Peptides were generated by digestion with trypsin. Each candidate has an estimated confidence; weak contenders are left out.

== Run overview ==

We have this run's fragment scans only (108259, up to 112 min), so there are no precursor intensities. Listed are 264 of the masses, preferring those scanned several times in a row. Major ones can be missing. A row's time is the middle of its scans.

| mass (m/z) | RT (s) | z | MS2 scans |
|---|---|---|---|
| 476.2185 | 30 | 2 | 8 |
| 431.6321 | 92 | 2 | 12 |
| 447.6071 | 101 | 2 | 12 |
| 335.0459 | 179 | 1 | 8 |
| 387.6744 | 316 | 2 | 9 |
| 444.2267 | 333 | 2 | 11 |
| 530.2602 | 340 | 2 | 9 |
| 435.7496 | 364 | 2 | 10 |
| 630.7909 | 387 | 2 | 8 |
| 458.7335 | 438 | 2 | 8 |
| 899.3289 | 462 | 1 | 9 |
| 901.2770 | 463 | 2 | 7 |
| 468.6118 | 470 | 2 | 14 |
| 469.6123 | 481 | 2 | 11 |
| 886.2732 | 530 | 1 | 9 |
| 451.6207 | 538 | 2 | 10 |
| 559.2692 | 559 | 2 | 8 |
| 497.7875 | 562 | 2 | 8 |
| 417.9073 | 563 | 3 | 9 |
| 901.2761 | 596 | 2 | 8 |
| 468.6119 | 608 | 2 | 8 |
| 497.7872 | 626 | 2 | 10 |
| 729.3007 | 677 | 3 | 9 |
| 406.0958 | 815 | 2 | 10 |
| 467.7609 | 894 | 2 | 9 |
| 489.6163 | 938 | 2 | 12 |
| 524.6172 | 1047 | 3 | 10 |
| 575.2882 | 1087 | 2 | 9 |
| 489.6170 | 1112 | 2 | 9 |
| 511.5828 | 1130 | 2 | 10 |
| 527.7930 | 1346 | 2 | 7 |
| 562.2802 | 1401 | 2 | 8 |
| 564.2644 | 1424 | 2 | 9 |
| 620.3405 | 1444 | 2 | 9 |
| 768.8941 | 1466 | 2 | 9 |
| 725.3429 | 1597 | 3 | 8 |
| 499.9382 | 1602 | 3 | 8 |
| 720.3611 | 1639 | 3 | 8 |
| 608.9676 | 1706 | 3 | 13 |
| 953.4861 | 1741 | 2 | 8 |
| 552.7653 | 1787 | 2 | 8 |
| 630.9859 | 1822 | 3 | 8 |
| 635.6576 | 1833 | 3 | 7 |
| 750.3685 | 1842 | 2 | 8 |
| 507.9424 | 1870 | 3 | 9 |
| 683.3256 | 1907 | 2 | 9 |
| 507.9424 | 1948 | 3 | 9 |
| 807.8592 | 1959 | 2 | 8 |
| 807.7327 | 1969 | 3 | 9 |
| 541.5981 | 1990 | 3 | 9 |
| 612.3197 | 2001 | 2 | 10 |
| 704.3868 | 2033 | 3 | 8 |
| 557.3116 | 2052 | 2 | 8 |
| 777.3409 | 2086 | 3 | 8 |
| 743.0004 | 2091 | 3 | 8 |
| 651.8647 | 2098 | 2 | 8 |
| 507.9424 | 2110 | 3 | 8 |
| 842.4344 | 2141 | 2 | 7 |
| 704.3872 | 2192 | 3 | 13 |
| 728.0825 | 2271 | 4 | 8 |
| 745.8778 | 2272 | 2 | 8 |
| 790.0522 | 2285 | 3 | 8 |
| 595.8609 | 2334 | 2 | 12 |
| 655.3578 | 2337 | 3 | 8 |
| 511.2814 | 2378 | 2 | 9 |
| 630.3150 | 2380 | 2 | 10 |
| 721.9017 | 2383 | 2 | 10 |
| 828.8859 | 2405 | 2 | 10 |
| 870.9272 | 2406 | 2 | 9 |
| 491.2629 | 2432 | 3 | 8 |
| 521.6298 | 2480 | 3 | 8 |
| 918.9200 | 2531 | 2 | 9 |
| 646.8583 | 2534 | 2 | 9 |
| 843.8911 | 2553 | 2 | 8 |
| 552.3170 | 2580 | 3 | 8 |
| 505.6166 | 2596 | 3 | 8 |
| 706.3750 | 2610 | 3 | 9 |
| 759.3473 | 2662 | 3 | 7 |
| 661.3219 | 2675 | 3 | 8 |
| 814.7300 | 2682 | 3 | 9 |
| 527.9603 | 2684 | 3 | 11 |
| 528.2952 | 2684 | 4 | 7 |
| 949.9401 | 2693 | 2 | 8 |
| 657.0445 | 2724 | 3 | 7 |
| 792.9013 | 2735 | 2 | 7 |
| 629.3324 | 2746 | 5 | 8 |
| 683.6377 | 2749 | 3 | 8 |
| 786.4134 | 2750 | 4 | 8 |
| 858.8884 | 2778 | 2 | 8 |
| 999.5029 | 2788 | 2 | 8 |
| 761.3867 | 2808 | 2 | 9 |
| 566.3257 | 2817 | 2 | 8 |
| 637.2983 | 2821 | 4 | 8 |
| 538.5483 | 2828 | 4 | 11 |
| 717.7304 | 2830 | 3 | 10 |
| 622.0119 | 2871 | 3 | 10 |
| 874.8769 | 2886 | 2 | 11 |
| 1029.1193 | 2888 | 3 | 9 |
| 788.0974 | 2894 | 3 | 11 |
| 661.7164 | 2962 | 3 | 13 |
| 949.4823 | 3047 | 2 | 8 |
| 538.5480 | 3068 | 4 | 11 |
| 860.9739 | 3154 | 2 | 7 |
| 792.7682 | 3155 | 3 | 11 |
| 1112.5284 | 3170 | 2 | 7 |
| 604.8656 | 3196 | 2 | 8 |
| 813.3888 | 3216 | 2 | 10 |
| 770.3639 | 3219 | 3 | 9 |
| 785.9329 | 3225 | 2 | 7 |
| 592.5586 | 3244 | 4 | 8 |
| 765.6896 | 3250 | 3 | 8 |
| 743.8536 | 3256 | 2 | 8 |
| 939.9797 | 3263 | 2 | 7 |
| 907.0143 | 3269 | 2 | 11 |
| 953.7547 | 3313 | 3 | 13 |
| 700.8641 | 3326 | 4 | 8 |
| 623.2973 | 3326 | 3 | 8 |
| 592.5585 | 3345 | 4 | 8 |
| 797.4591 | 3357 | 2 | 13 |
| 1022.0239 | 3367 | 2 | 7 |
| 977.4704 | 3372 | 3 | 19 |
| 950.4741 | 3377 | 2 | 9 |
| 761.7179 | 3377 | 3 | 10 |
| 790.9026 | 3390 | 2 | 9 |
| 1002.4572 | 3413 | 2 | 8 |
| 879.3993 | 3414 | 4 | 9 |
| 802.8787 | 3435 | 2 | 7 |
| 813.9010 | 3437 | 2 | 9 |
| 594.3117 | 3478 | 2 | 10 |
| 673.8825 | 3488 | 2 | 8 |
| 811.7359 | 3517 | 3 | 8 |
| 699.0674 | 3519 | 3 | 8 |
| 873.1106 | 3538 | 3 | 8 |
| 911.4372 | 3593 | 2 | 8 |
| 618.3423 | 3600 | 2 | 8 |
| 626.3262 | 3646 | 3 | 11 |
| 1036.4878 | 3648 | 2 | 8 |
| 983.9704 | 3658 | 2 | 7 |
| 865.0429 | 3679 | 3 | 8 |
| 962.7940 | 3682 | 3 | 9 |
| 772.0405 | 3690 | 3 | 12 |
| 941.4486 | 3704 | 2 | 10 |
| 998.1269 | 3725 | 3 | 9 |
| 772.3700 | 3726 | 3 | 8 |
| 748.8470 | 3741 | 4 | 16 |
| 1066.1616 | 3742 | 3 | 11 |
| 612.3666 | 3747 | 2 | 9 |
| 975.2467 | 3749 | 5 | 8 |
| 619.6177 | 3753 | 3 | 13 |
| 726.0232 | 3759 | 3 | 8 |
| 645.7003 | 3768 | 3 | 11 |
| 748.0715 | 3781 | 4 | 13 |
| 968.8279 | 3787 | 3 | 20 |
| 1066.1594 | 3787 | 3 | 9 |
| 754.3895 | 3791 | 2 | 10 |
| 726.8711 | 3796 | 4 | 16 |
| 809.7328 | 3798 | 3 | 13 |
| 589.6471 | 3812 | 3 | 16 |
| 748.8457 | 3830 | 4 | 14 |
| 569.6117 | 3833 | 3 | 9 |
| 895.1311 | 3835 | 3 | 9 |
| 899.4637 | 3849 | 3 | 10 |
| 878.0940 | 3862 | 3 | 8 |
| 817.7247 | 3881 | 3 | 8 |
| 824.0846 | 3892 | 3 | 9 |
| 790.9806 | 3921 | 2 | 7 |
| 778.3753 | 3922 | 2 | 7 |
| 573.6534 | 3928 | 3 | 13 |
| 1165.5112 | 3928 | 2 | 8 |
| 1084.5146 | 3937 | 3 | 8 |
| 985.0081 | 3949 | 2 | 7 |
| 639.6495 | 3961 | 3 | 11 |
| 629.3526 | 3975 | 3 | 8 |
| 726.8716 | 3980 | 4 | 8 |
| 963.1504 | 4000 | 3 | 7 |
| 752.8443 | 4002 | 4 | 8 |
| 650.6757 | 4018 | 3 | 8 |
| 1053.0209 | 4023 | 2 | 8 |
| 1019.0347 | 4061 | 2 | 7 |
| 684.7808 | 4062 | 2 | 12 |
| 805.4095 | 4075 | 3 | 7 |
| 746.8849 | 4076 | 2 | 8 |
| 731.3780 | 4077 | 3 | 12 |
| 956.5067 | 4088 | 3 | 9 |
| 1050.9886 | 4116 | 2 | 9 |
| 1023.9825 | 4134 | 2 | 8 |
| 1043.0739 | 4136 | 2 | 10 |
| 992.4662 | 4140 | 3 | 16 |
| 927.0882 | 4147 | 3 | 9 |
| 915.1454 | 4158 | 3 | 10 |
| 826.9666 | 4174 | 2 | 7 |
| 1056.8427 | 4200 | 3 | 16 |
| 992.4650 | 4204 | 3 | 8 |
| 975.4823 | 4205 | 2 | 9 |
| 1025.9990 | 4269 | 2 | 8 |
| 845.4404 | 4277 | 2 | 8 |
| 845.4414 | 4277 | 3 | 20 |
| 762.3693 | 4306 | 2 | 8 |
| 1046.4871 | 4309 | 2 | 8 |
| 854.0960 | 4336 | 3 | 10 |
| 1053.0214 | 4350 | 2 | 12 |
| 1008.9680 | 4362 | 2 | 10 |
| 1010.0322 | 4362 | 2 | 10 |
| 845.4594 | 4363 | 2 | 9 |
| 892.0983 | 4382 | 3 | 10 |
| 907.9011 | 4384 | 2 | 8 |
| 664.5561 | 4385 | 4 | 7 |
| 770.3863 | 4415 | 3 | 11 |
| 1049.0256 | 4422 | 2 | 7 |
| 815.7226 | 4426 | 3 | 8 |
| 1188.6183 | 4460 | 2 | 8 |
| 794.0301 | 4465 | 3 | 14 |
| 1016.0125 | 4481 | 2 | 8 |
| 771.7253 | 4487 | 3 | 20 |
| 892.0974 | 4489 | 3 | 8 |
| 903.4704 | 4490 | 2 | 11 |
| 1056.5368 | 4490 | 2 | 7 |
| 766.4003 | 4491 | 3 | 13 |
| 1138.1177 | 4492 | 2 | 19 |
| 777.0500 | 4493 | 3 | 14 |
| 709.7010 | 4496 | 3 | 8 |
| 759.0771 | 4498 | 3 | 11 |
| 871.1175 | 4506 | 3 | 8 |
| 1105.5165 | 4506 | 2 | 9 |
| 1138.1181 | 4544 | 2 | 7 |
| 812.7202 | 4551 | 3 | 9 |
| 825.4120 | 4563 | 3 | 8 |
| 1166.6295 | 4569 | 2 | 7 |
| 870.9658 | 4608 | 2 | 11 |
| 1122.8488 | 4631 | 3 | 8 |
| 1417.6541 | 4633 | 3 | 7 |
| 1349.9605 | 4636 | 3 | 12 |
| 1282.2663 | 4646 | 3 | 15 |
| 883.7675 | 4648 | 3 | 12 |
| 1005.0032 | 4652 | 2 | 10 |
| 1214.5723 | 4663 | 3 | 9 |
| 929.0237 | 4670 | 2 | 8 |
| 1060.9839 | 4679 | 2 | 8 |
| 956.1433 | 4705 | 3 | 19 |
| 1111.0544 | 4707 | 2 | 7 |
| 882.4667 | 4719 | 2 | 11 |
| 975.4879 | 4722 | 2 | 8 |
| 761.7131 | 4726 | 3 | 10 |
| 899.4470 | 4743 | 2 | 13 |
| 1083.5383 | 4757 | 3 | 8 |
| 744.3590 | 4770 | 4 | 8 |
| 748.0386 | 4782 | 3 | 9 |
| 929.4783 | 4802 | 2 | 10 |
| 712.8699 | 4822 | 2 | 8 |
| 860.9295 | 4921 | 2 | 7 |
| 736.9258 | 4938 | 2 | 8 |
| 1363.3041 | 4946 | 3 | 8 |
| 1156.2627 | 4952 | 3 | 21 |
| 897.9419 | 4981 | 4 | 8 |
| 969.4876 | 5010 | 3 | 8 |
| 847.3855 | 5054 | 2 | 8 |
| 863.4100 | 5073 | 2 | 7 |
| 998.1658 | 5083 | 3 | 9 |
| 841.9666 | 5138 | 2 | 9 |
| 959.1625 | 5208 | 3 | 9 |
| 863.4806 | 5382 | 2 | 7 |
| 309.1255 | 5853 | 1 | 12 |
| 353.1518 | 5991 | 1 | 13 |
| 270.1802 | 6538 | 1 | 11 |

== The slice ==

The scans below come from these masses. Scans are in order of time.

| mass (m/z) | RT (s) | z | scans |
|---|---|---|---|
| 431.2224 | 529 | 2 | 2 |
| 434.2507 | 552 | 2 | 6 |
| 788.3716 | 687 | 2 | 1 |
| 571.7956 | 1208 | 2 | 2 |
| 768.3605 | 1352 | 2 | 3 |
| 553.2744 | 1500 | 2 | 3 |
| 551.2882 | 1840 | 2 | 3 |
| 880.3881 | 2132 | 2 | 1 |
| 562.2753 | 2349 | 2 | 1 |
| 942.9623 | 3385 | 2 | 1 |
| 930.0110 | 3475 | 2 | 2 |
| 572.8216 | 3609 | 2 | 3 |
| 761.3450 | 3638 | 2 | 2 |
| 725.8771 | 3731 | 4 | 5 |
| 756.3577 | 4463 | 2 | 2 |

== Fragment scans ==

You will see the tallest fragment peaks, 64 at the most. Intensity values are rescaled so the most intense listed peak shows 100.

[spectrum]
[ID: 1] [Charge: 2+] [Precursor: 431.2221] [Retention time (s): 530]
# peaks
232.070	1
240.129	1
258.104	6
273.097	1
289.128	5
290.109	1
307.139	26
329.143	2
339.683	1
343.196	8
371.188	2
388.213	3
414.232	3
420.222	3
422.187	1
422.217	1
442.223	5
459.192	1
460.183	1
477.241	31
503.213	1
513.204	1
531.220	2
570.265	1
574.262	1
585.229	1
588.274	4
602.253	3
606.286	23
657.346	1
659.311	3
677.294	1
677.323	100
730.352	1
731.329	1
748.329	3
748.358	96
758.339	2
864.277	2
Annotation: 307.139 y2 +C(+57.02)K, 420.222 y3 +L, 477.241 y4 +G, 606.286 y5 +E, 677.323 y6 +A, 748.358 y7 +A, 442.223 b5, 289.128 y2-H2O, 290.109 y2-NH3, 588.274 y5-H2O, 659.311 y6-H2O, 730.352 y7-H2O, 731.329 y7-NH3, 414.232 a5, 422.217 precursor-H2O²⁺, 258.104 internal-AEG, 329.143 internal-AAEG, 371.188 internal-AEGL, 460.183 internal-EGLC(+57.02)
Candidates, best first: {"IAAEGLC(+57.02)K": 0.99}

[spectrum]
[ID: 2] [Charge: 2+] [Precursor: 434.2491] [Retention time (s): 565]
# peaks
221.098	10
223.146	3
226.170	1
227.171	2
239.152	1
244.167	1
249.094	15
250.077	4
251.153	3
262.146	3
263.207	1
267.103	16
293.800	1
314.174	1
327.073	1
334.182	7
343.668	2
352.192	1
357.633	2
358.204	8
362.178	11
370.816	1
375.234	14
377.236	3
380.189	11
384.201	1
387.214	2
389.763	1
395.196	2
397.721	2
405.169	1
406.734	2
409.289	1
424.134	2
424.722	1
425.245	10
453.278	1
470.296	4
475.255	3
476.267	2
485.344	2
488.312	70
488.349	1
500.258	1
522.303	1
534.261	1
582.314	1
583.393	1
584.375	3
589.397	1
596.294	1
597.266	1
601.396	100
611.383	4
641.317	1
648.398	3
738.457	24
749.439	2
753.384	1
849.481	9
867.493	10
Annotation: 262.146 y2 +SR, 375.234 y3 +L, 488.312 y4 +L, 601.396 y5 +I, 738.457 y6 +H, 267.103 b2 +EH, 380.189 b3 +I, 358.204 y3-NH3, 470.296 y4-H2O, 583.393 y5-H2O, 584.375 y5-NH3, 249.094 b2-H2O, 362.178 b3-H2O, 475.255 b4-H2O, 352.192 a3, 425.245 precursor-H2O²⁺, 867.493 precursor
Candidates, best first: {"EHILLSR": 0.95}

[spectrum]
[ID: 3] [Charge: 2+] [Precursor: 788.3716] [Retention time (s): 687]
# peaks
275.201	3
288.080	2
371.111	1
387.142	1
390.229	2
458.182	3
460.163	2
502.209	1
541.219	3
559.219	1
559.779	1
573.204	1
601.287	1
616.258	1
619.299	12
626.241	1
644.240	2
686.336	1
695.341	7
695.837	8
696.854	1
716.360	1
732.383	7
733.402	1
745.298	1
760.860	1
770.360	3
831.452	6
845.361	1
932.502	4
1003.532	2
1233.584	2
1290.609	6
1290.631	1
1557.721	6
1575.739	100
Annotation: 275.201 y2 +KK, 390.229 y3 +D, 619.299 y5 +ND, 732.383 y6 +I, 831.452 y7 +V, 932.502 y8 +T, 1003.532 y9 +A, 559.779 y10²⁺ +D, 1233.584 y11 +D, 1290.609 y12 +G, 695.341 y13²⁺ +V, 458.182 b5, 573.204 b6 +D, 644.240 b7 +A, 745.298 b8 +T, 601.287 y5-H2O, 686.336 y13-H2O²⁺, 626.241 b7-H2O, 1575.739 precursor, 288.080 internal-GDD, 695.837 y13²⁺ isotope
Candidates, best first: {"GEVGDDATVINDDKK": 0.99}

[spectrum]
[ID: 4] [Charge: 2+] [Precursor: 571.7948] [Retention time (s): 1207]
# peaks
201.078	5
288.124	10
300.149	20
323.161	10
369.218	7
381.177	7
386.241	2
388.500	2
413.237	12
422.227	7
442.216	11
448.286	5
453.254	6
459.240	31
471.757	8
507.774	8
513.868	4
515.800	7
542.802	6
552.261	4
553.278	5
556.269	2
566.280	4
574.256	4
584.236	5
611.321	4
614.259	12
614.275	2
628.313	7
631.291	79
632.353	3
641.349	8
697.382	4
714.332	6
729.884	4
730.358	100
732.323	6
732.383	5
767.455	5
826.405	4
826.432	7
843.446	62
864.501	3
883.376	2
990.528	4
Annotation: 459.240 y3 +HFR, 631.291 y5 +GD, 730.358 y6 +V, 843.446 y7 +I, 422.227 y7²⁺, 471.757 y8²⁺ +V, 300.149 b3 +EAV, 413.237 b4 +I, 442.216 y3-NH3, 556.269 y4-H2O, 614.275 y5-NH3, 826.432 y7-NH3
Candidates, best first: {"EAVIVGDHFR": 0.99}

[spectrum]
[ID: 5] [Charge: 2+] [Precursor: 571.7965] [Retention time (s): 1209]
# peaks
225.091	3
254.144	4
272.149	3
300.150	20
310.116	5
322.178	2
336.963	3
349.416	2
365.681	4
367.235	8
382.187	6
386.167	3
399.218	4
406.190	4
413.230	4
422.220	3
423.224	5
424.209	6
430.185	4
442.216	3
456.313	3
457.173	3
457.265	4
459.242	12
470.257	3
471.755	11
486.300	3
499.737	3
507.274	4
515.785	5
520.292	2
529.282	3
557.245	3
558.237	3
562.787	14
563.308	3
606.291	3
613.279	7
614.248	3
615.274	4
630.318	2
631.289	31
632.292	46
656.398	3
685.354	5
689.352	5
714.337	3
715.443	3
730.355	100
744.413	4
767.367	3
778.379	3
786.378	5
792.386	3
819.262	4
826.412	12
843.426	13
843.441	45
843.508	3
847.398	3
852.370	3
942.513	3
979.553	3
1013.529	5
The same precursor as scan 4 and at about the same time. The peaks in common include that scan's b3, b4, y3, y5, y6, y7, y7²⁺ and y8²⁺.
Annotation: 322.178 y2 +FR, 459.242 y3 +H, 631.289 y5 +GD, 730.355 y6 +V, 365.681 y6²⁺, 843.441 y7 +I, 422.220 y7²⁺, 942.513 y8 +V, 471.755 y8²⁺, 1013.529 y9 +A, 507.274 y9²⁺, 300.150 b3 +EAV, 413.230 b4 +I, 442.216 y3-NH3, 557.245 y4-NH3, 613.279 y5-H2O, 826.412 y7-NH3, 562.787 precursor-H2O²⁺
Candidates, best first: {"EAVIVGDHFR": 0.99}

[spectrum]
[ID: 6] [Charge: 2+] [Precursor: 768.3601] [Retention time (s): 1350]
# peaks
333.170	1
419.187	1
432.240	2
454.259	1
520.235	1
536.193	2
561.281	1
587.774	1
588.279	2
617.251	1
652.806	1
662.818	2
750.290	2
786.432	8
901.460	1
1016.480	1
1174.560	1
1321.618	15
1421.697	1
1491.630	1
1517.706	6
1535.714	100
Annotation: 786.432 y7, 901.460 y8 +D, 1016.480 y9 +D, 1174.560 y11 +GT, 587.774 y11²⁺, 1321.618 y12 +F, 419.187 b4, 520.235 b5 +T, 750.290 b7 +DD, 652.806 y12-NH3²⁺, 617.251 b6-H2O, 1535.714 precursor, 588.279 y11²⁺ isotope
Candidates, best first: {"DVFGTDDPEEVGKK": 0.90}

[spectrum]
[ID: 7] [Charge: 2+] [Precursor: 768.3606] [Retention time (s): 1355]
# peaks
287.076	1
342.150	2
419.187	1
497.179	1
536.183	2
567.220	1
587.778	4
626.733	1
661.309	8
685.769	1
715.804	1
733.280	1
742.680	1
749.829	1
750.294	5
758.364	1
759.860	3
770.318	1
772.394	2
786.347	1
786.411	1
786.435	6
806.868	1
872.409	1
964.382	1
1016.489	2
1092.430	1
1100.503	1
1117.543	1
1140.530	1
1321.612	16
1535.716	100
The same precursor as scan 6 and at about the same time. The peaks in common include scan 6's b4, b7, y7, y9, y11²⁺ and y12.
Annotation: 786.435 y7, 1016.489 y9 +DD, 1117.543 y10 +T, 587.778 y11²⁺ +G, 1321.612 y12 +F, 661.309 y12²⁺, 419.187 b4, 750.294 b7 +TDD, 1100.503 y10-NH3, 759.860 precursor-NH3²⁺, 1535.716 precursor
Candidates, best first: {"DVFGTDDPEEVGKK": 0.90}

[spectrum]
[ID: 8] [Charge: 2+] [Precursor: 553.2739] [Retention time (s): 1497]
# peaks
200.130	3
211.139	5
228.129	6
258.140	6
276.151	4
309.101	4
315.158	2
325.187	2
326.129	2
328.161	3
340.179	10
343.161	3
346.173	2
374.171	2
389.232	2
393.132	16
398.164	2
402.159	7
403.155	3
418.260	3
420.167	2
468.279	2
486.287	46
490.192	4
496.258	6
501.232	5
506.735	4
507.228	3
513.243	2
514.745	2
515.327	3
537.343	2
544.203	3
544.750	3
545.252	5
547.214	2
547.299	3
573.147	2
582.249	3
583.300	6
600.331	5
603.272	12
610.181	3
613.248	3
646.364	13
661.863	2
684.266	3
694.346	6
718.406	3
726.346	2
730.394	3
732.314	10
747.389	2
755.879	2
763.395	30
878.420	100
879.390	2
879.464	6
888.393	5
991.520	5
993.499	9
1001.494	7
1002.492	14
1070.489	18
Annotation: 276.151 y2 +EK, 389.232 y3 +I, 486.287 y4 +P, 600.331 y5 +N, 763.395 y6 +Y, 878.420 y7 +D, 991.520 y8 +I, 496.258 y8²⁺, 228.129 b2 +NI, 343.161 b3 +D, 258.140 y2-H2O, 468.279 y4-H2O, 583.300 y5-NH3, 326.129 b3-NH3, 325.187 internal-NPI, 490.192 internal-DYNP
Candidates, best first: {"NIDYNPIEK": 0.99}

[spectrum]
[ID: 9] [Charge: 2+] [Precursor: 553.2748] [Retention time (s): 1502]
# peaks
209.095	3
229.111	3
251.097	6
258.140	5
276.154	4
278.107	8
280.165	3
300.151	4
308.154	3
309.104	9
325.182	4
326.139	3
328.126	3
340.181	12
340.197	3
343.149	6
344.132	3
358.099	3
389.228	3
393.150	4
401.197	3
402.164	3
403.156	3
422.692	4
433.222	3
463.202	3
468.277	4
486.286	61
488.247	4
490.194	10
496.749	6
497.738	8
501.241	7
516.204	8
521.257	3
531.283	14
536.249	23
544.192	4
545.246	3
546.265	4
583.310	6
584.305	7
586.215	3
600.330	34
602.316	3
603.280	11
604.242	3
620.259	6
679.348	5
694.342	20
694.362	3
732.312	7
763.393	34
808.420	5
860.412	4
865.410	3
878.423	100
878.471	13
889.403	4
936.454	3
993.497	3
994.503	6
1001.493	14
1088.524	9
Same precursor as scan 8 and at about the same time. Recurring here: that scan's y2, y4, y5, y6 and y7.
Annotation: 276.154 y2 +EK, 486.286 y4 +PI, 600.330 y5 +N, 763.393 y6 +Y, 878.423 y7 +D, 620.259 b5, 258.140 y2-H2O, 468.277 y4-H2O, 583.310 y5-NH3, 860.412 y7-H2O, 326.139 b3-NH3, 325.182 internal-NPI, 488.247 internal-YNPI
Candidates, best first: {"NIDYNPIEK": 0.99}

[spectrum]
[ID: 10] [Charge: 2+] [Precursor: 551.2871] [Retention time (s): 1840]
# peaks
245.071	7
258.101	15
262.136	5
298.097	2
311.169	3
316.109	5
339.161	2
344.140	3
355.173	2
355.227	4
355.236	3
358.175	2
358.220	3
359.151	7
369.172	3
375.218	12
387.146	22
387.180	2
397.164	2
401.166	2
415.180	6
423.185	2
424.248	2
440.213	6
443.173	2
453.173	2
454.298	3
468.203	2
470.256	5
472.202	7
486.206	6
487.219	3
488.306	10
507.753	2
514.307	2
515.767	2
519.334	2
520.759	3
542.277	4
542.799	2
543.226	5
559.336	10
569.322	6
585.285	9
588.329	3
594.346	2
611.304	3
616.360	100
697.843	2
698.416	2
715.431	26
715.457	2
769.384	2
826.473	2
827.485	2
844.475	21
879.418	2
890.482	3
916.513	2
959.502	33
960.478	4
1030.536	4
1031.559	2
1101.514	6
Annotation: 262.136 y2 +DK, 375.218 y3 +I, 488.306 y4 +L, 559.336 y5 +A, 616.360 y6 +G, 715.431 y7 +V, 358.220 y7²⁺, 844.475 y8 +E, 959.502 y9 +D, 1030.536 y10 +A, 515.767 y10²⁺, 387.146 b4, 543.226 b6 +VG, 698.416 y7-NH3, 826.473 y8-H2O, 468.203 b5-H2O, 359.151 a4, 542.277 precursor-H2O²⁺, 316.109 internal-ADE, 344.140 internal-DEV, 401.166 internal-DEVG, 415.180 internal-ADEV
Candidates, best first: {"AADEVGALIDK": 0.99}

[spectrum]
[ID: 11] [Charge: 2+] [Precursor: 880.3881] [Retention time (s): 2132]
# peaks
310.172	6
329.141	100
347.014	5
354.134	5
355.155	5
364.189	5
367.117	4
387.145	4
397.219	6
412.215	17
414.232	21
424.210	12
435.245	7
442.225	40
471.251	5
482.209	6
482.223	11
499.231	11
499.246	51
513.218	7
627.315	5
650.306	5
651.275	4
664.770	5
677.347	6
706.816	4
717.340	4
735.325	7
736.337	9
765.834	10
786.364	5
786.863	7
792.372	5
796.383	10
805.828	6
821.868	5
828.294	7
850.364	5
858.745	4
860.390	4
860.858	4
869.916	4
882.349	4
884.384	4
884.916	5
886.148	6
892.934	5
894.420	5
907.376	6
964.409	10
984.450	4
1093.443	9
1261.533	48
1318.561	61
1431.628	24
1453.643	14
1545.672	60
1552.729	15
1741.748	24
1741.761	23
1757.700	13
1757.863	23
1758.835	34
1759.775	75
Annotation: none
Candidates, best first: not identified

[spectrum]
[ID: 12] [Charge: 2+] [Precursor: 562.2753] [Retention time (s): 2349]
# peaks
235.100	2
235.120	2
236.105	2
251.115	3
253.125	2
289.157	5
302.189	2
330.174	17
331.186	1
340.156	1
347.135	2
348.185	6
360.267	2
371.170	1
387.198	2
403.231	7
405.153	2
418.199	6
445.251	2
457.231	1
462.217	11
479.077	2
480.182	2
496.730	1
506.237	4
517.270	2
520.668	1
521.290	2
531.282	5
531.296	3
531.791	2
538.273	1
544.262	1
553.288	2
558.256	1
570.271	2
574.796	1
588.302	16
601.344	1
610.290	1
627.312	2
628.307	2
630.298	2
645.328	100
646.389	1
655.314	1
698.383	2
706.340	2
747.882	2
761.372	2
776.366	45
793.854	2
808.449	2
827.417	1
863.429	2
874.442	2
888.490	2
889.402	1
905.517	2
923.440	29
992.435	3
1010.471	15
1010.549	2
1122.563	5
Annotation: 289.157 y2 +NR, 418.199 y3 +E, 531.282 y4 +I, 588.302 y5 +G, 645.328 y6 +G, 776.366 y7 +M, 923.440 y8 +F, 462.217 y8²⁺, 1010.471 y9 +S, 348.185 b3 +ISF, 706.340 b7, 627.312 y6-H2O, 628.307 y6-NH3, 992.435 y9-H2O, 496.730 y9-H2O²⁺, 330.174 b3-H2O
Candidates, best first: {"ISFMGGIENR": 0.99}

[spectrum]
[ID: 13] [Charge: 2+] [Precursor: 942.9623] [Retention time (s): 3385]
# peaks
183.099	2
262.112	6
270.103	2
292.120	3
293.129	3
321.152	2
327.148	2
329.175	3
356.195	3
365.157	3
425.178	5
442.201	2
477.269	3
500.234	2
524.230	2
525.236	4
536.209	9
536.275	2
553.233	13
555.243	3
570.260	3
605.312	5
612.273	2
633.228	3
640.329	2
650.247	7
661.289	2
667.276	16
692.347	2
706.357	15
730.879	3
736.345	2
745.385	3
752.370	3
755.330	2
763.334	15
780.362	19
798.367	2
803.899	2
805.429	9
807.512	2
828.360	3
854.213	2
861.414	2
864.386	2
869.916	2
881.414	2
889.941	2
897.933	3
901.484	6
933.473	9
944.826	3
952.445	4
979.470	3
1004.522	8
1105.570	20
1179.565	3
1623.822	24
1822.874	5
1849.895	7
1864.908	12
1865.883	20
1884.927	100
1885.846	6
Annotation: 933.473 y9, 1004.522 y10 +A, 1105.570 y11 +T, 730.879 y14²⁺ +QNI, 1623.822 y15 +Y, 262.112 b2 +FN, 425.178 b3 +Y, 553.233 b4 +Q, 667.276 b5 +N, 780.362 b6 +I, 881.414 b7 +T, 952.445 b8 +A, 803.899 y15-NH3²⁺, 536.209 b4-NH3, 650.247 b5-NH3, 763.334 b6-NH3, 864.386 b7-NH3, 752.370 a6, 1884.927 precursor
Candidates, best first: {"FNYQNITAEVSADSVKV": 0.90}

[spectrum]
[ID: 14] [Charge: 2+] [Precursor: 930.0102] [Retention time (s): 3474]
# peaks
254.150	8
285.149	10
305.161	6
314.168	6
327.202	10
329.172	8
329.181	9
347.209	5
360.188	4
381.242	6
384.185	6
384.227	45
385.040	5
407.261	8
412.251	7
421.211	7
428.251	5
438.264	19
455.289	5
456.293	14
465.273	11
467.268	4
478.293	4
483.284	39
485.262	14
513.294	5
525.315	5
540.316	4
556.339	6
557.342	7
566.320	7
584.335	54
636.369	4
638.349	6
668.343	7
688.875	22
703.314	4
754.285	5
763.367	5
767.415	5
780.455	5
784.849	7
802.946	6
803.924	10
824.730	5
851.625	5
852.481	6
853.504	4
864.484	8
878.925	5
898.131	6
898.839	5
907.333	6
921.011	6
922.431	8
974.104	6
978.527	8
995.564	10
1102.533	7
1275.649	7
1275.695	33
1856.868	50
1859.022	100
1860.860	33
Annotation: 407.261 y3 +IFK, 478.293 y4 +A, 767.415 y7 +TST, 864.484 y8 +P, 978.527 y9 +N, 1275.695 y12 +PVT, 638.349 y12²⁺, 688.875 y13²⁺ +T, 327.202 b4, 384.227 b5 +G, 483.284 b6 +V, 584.335 b7 +T, 780.455 b9 +PV, 995.564 b11 +TN, 465.273 b6-H2O, 566.320 b7-H2O, 921.011 precursor-H2O²⁺, 1859.022 precursor, 329.181 internal-AGVT
Candidates, best first: {"GVVAGVTPVTNPTSTAIFK": 0.99}

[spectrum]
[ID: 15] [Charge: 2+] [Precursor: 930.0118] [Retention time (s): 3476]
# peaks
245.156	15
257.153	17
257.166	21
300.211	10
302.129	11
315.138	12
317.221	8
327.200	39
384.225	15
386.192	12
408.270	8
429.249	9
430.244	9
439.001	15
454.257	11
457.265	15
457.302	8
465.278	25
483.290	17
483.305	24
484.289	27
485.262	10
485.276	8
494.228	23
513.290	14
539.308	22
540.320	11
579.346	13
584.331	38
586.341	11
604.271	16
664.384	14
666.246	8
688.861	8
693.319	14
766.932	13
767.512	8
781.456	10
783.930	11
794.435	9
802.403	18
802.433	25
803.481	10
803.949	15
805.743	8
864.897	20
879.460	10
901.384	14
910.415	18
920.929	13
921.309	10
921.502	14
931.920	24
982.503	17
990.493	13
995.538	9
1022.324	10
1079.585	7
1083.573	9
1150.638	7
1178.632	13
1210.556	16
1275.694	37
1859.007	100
Same precursor as scan 14 and at about the same time. Shared peaks include scan 14's b4, b5, b6, b7, y12 and y13²⁺.
Annotation: 579.346 y5, 1079.585 y10, 1178.632 y11 +V, 1275.694 y12 +P, 688.861 y13²⁺ +T, 766.932 y15²⁺ +GV, 802.433 y16²⁺ +A, 327.200 b4, 384.225 b5 +G, 483.290 b6 +V, 584.331 b7 +T, 995.538 b11, 465.278 b6-H2O, 921.502 precursor-NH3²⁺, 1859.007 precursor
Candidates, best first: {"GVVAGVTPVTNPTSTAIFK": 0.99}

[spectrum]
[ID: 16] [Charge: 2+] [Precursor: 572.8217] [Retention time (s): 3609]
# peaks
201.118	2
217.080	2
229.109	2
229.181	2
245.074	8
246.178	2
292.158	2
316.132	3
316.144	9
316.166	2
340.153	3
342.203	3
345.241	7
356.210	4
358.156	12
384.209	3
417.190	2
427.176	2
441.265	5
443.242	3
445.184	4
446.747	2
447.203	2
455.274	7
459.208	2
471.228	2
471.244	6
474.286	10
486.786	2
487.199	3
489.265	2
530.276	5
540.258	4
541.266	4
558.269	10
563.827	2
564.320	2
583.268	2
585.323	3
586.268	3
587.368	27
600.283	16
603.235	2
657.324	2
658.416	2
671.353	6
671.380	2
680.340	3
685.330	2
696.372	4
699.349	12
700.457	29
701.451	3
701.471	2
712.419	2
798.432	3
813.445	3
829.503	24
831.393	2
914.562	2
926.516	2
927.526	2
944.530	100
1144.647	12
Annotation: 246.178 y2 +VK, 345.241 y3 +V, 474.286 y4 +E, 587.368 y5 +I, 700.457 y6 +L, 829.503 y7 +E, 944.530 y8 +D, 201.118 b2 +SI, 316.144 b3 +D, 445.184 b4 +E, 558.269 b5 +L, 671.353 b6 +I, 926.516 y8-H2O, 427.176 b4-H2O, 540.258 b5-H2O, 417.190 a4, 530.276 a5, 217.080 internal-DE-CO, 245.074 internal-DE, 358.156 internal-IDE, 441.265 internal-IEVV, 927.526 y8-H2O isotope
Candidates, best first: {"SIDELIEVVK": 0.95}

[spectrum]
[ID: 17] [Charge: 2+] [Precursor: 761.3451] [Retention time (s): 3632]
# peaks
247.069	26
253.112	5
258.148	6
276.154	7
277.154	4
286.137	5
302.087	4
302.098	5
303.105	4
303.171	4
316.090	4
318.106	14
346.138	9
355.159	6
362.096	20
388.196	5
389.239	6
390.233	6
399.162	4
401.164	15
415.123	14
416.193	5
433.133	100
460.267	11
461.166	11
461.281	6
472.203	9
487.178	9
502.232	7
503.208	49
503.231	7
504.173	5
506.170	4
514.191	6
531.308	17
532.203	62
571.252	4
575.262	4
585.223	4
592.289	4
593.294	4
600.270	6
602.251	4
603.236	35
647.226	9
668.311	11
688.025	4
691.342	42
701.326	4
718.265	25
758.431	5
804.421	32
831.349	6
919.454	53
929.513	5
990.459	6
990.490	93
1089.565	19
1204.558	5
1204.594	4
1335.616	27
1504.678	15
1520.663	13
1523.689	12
Annotation: 276.154 y2 +EK, 389.239 y3 +L, 460.267 y4 +A, 531.308 y5 +A, 691.342 y6 +C(+57.02), 804.421 y7 +I, 919.454 y8 +D, 990.490 y9 +A, 1089.565 y10 +V, 1204.594 y11 +D, 1335.616 y12 +M, 668.311 y12²⁺, 318.106 b3 +ADM, 433.133 b4 +D, 532.203 b5 +V, 603.236 b6 +A, 718.265 b7 +D, 831.349 b8 +I, 258.148 y2-H2O, 415.123 b4-H2O, 514.191 b5-H2O, 585.223 b6-H2O, 286.137 internal-DVA, 346.138 internal-MDV, 362.096 internal-DMD, 401.164 internal-DVAD, 416.193 internal-IC(+57.02)AA, 461.166 internal-DMDV
Candidates, best first: {"ADMDVADIC(+57.02)AALEK": 0.99}

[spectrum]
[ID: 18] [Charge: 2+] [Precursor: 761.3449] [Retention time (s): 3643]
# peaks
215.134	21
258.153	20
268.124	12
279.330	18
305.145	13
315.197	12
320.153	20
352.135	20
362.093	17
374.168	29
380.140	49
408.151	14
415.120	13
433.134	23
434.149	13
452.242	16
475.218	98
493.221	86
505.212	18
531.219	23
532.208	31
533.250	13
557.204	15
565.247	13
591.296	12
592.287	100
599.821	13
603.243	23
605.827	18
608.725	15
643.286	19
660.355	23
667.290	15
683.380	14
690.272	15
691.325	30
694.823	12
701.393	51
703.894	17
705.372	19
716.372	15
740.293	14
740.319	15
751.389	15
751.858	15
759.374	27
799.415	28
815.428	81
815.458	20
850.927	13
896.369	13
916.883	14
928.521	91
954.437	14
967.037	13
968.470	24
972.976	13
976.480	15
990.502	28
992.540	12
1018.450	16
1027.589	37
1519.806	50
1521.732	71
The same precursor as scan 17 and at about the same time. Recurring here: scan 17's b4, b5, b6 and y9.
Annotation: 990.502 y9, 433.134 b4, 532.208 b5 +V, 603.243 b6 +A, 415.120 b4-H2O
Candidates, best first: {"ADMDVADIC(+57.02)AALEK": 0.60, "other": 0.40}

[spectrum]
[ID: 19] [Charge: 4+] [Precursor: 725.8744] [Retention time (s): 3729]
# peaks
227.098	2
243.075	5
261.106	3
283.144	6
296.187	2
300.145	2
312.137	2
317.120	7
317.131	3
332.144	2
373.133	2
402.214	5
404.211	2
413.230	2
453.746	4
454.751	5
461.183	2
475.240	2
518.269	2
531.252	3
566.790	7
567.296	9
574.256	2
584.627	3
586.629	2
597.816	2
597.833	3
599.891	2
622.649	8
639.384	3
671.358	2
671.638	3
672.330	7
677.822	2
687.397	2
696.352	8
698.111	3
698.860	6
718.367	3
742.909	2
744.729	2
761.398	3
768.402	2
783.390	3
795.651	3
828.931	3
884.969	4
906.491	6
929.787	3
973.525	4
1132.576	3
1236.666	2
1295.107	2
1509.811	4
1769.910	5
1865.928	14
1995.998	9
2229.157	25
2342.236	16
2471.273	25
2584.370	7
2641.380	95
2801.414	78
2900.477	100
Annotation: 696.352 y6, 906.491 y8 +PI, 453.746 y8²⁺, 518.269 y9²⁺ +E, 1132.576 y10 +P, 566.790 y10²⁺, 687.397 y12²⁺ +KL, 973.525 y17²⁺, 2229.157 y20 +PEG, 2342.236 y21 +L, 2471.273 y22 +E, 2584.370 y23 +I, 2641.380 y24 +G, 2801.414 y25 +C(+57.02), 317.131 b3 +VC(+57.02)G, 672.330 b6 +IEL, 884.969 b16²⁺, 1865.928 b17 +P, 622.649 b17³⁺, 2900.477 precursor, 567.296 y10²⁺ isotope
Candidates, best first: {"VC(+57.02)GIELPEGLKESDKLPEPIYTPSTK": 0.90}

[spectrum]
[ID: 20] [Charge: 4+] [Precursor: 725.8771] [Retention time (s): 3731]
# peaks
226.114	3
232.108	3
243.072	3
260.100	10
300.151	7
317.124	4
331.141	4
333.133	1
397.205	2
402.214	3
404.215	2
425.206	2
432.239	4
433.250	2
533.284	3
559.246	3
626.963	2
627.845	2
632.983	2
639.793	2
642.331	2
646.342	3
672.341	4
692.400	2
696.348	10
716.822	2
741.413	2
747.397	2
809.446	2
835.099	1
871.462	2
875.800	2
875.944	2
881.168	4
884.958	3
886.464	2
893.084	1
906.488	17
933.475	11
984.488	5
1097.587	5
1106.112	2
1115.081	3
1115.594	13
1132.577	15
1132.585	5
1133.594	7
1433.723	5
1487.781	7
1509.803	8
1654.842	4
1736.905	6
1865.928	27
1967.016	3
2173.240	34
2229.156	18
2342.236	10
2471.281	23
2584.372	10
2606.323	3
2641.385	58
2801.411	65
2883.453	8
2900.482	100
The same precursor as scan 19 and at about the same time. Recurring here: that scan's y8, y10, y20, y21, y22, y23, y24 and y25.
Annotation: 432.239 y4, 533.284 y5 +T, 696.348 y6 +Y, 809.446 y7 +I, 906.488 y8 +P, 1132.585 y10 +PE, 2229.156 y20, 1115.081 y20²⁺, 2342.236 y21 +L, 2471.281 y22 +E, 2584.372 y23 +I, 2641.385 y24 +G, 2801.411 y25 +C(+57.02), 317.124 b3 +VC(+57.02)G, 559.246 b5 +IE, 672.341 b6 +L, 884.958 b16²⁺, 933.475 b17²⁺ +P, 875.944 b16-H2O²⁺, 232.108 a2, 2900.482 precursor, 331.141 internal-C(+57.02)GI, 397.205 internal-LPEG, 1133.594 y10 isotope
Candidates, best first: {"VC(+57.02)GIELPEGLKESDKLPEPIYTPSTK": 0.99}

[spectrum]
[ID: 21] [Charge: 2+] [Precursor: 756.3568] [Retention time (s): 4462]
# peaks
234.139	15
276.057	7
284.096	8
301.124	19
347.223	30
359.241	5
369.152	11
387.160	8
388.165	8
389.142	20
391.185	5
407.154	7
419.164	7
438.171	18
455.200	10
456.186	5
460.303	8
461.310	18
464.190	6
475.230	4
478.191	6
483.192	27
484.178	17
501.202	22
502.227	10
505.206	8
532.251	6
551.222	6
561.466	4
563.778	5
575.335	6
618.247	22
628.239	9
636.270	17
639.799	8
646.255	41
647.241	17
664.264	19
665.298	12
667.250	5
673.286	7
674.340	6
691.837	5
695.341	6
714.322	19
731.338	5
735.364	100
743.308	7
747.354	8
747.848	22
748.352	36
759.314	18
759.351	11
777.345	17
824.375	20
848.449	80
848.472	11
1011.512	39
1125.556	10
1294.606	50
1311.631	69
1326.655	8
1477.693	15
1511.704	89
Annotation: 234.139 y2 +SK, 347.223 y3 +I, 460.303 y4 +L, 575.335 y5 +D, 735.364 y6 +C(+57.02), 848.449 y7 +I, 1011.512 y8 +Y, 1125.556 y9 +N, 1311.631 y10 +W, 691.837 y11²⁺ +A, 387.160 b3 +EAW, 501.202 b4 +N, 664.264 b5 +Y, 777.345 b6 +I, 1294.606 y10-NH3, 369.152 b3-H2O, 483.192 b4-H2O, 484.178 b4-NH3, 646.255 b5-H2O, 647.241 b5-NH3, 759.351 b6-H2O, 636.270 a5, 747.354 precursor-H2O²⁺, 747.848 precursor-NH3²⁺, 1511.704 precursor, 464.190 internal-WNY, 502.227 internal-IC(+57.02)DL, 551.222 internal-NYIC(+57.02), 748.352 precursor-NH3²⁺ isotope
Candidates, best first: {"EAWNYIC(+57.02)DLISK": 0.99}

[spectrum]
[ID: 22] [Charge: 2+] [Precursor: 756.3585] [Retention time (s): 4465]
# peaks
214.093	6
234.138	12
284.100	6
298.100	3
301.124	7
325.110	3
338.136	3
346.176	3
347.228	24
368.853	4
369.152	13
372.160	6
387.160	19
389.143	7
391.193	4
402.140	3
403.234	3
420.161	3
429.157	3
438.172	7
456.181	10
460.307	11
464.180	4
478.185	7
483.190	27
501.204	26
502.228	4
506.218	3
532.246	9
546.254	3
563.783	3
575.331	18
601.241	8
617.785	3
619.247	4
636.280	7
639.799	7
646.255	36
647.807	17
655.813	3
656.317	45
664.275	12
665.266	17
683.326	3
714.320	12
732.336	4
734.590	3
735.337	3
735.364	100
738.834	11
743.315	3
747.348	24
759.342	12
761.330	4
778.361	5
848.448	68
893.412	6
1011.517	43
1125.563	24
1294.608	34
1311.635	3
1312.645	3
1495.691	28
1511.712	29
Same precursor as scan 21 and at about the same time. Shared peaks include scan 21's y3, y4, y5, y6, y7, y8, y9 and y10.
Annotation: 347.228 y3 +ISK, 460.307 y4 +L, 575.331 y5 +D, 735.364 y6 +C(+57.02), 848.448 y7 +I, 1011.517 y8 +Y, 1125.563 y9 +N, 1311.635 y10 +W, 656.317 y10²⁺, 387.160 b3 +EAW, 501.204 b4 +N, 664.275 b5 +Y, 1294.608 y10-NH3, 647.807 y10-NH3²⁺, 683.326 y11-NH3²⁺, 369.152 b3-H2O, 483.190 b4-H2O, 646.255 b5-H2O, 759.342 b6-H2O, 747.348 precursor-H2O²⁺, 1511.712 precursor, 389.143 internal-IC(+57.02)D, 391.193 internal-NYI, 502.228 internal-IC(+57.02)DL, 1312.645 y10 isotope
Candidates, best first: {"EAWNYIC(+57.02)DLISK": 0.99}

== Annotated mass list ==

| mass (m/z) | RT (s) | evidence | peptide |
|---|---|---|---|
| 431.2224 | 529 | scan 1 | IAAEGLC(+57.02)K |
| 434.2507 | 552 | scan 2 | EHILLSR |
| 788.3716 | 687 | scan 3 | GEVGDDATVINDDKK |
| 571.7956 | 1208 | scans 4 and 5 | EAVIVGDHFR |
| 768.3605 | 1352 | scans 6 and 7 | DVFGTDDPEEVGKK |
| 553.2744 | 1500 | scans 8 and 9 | NIDYNPIEK |
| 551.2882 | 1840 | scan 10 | AADEVGALIDK |
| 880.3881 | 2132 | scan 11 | unknown |
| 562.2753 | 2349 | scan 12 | ISFMGGIENR |
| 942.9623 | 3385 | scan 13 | FNYQNITAEVSADSVKV |
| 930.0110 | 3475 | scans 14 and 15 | GVVAGVTPVTNPTSTAIFK |
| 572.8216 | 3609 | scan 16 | SIDELIEVVK |
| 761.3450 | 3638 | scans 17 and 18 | ADMDVADIC(+57.02)AALEK |
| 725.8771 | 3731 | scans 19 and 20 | VC(+57.02)GIELPEGLKESDKLPEPIYTPSTK |
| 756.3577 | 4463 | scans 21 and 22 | EAWNYIC(+57.02)DLISK |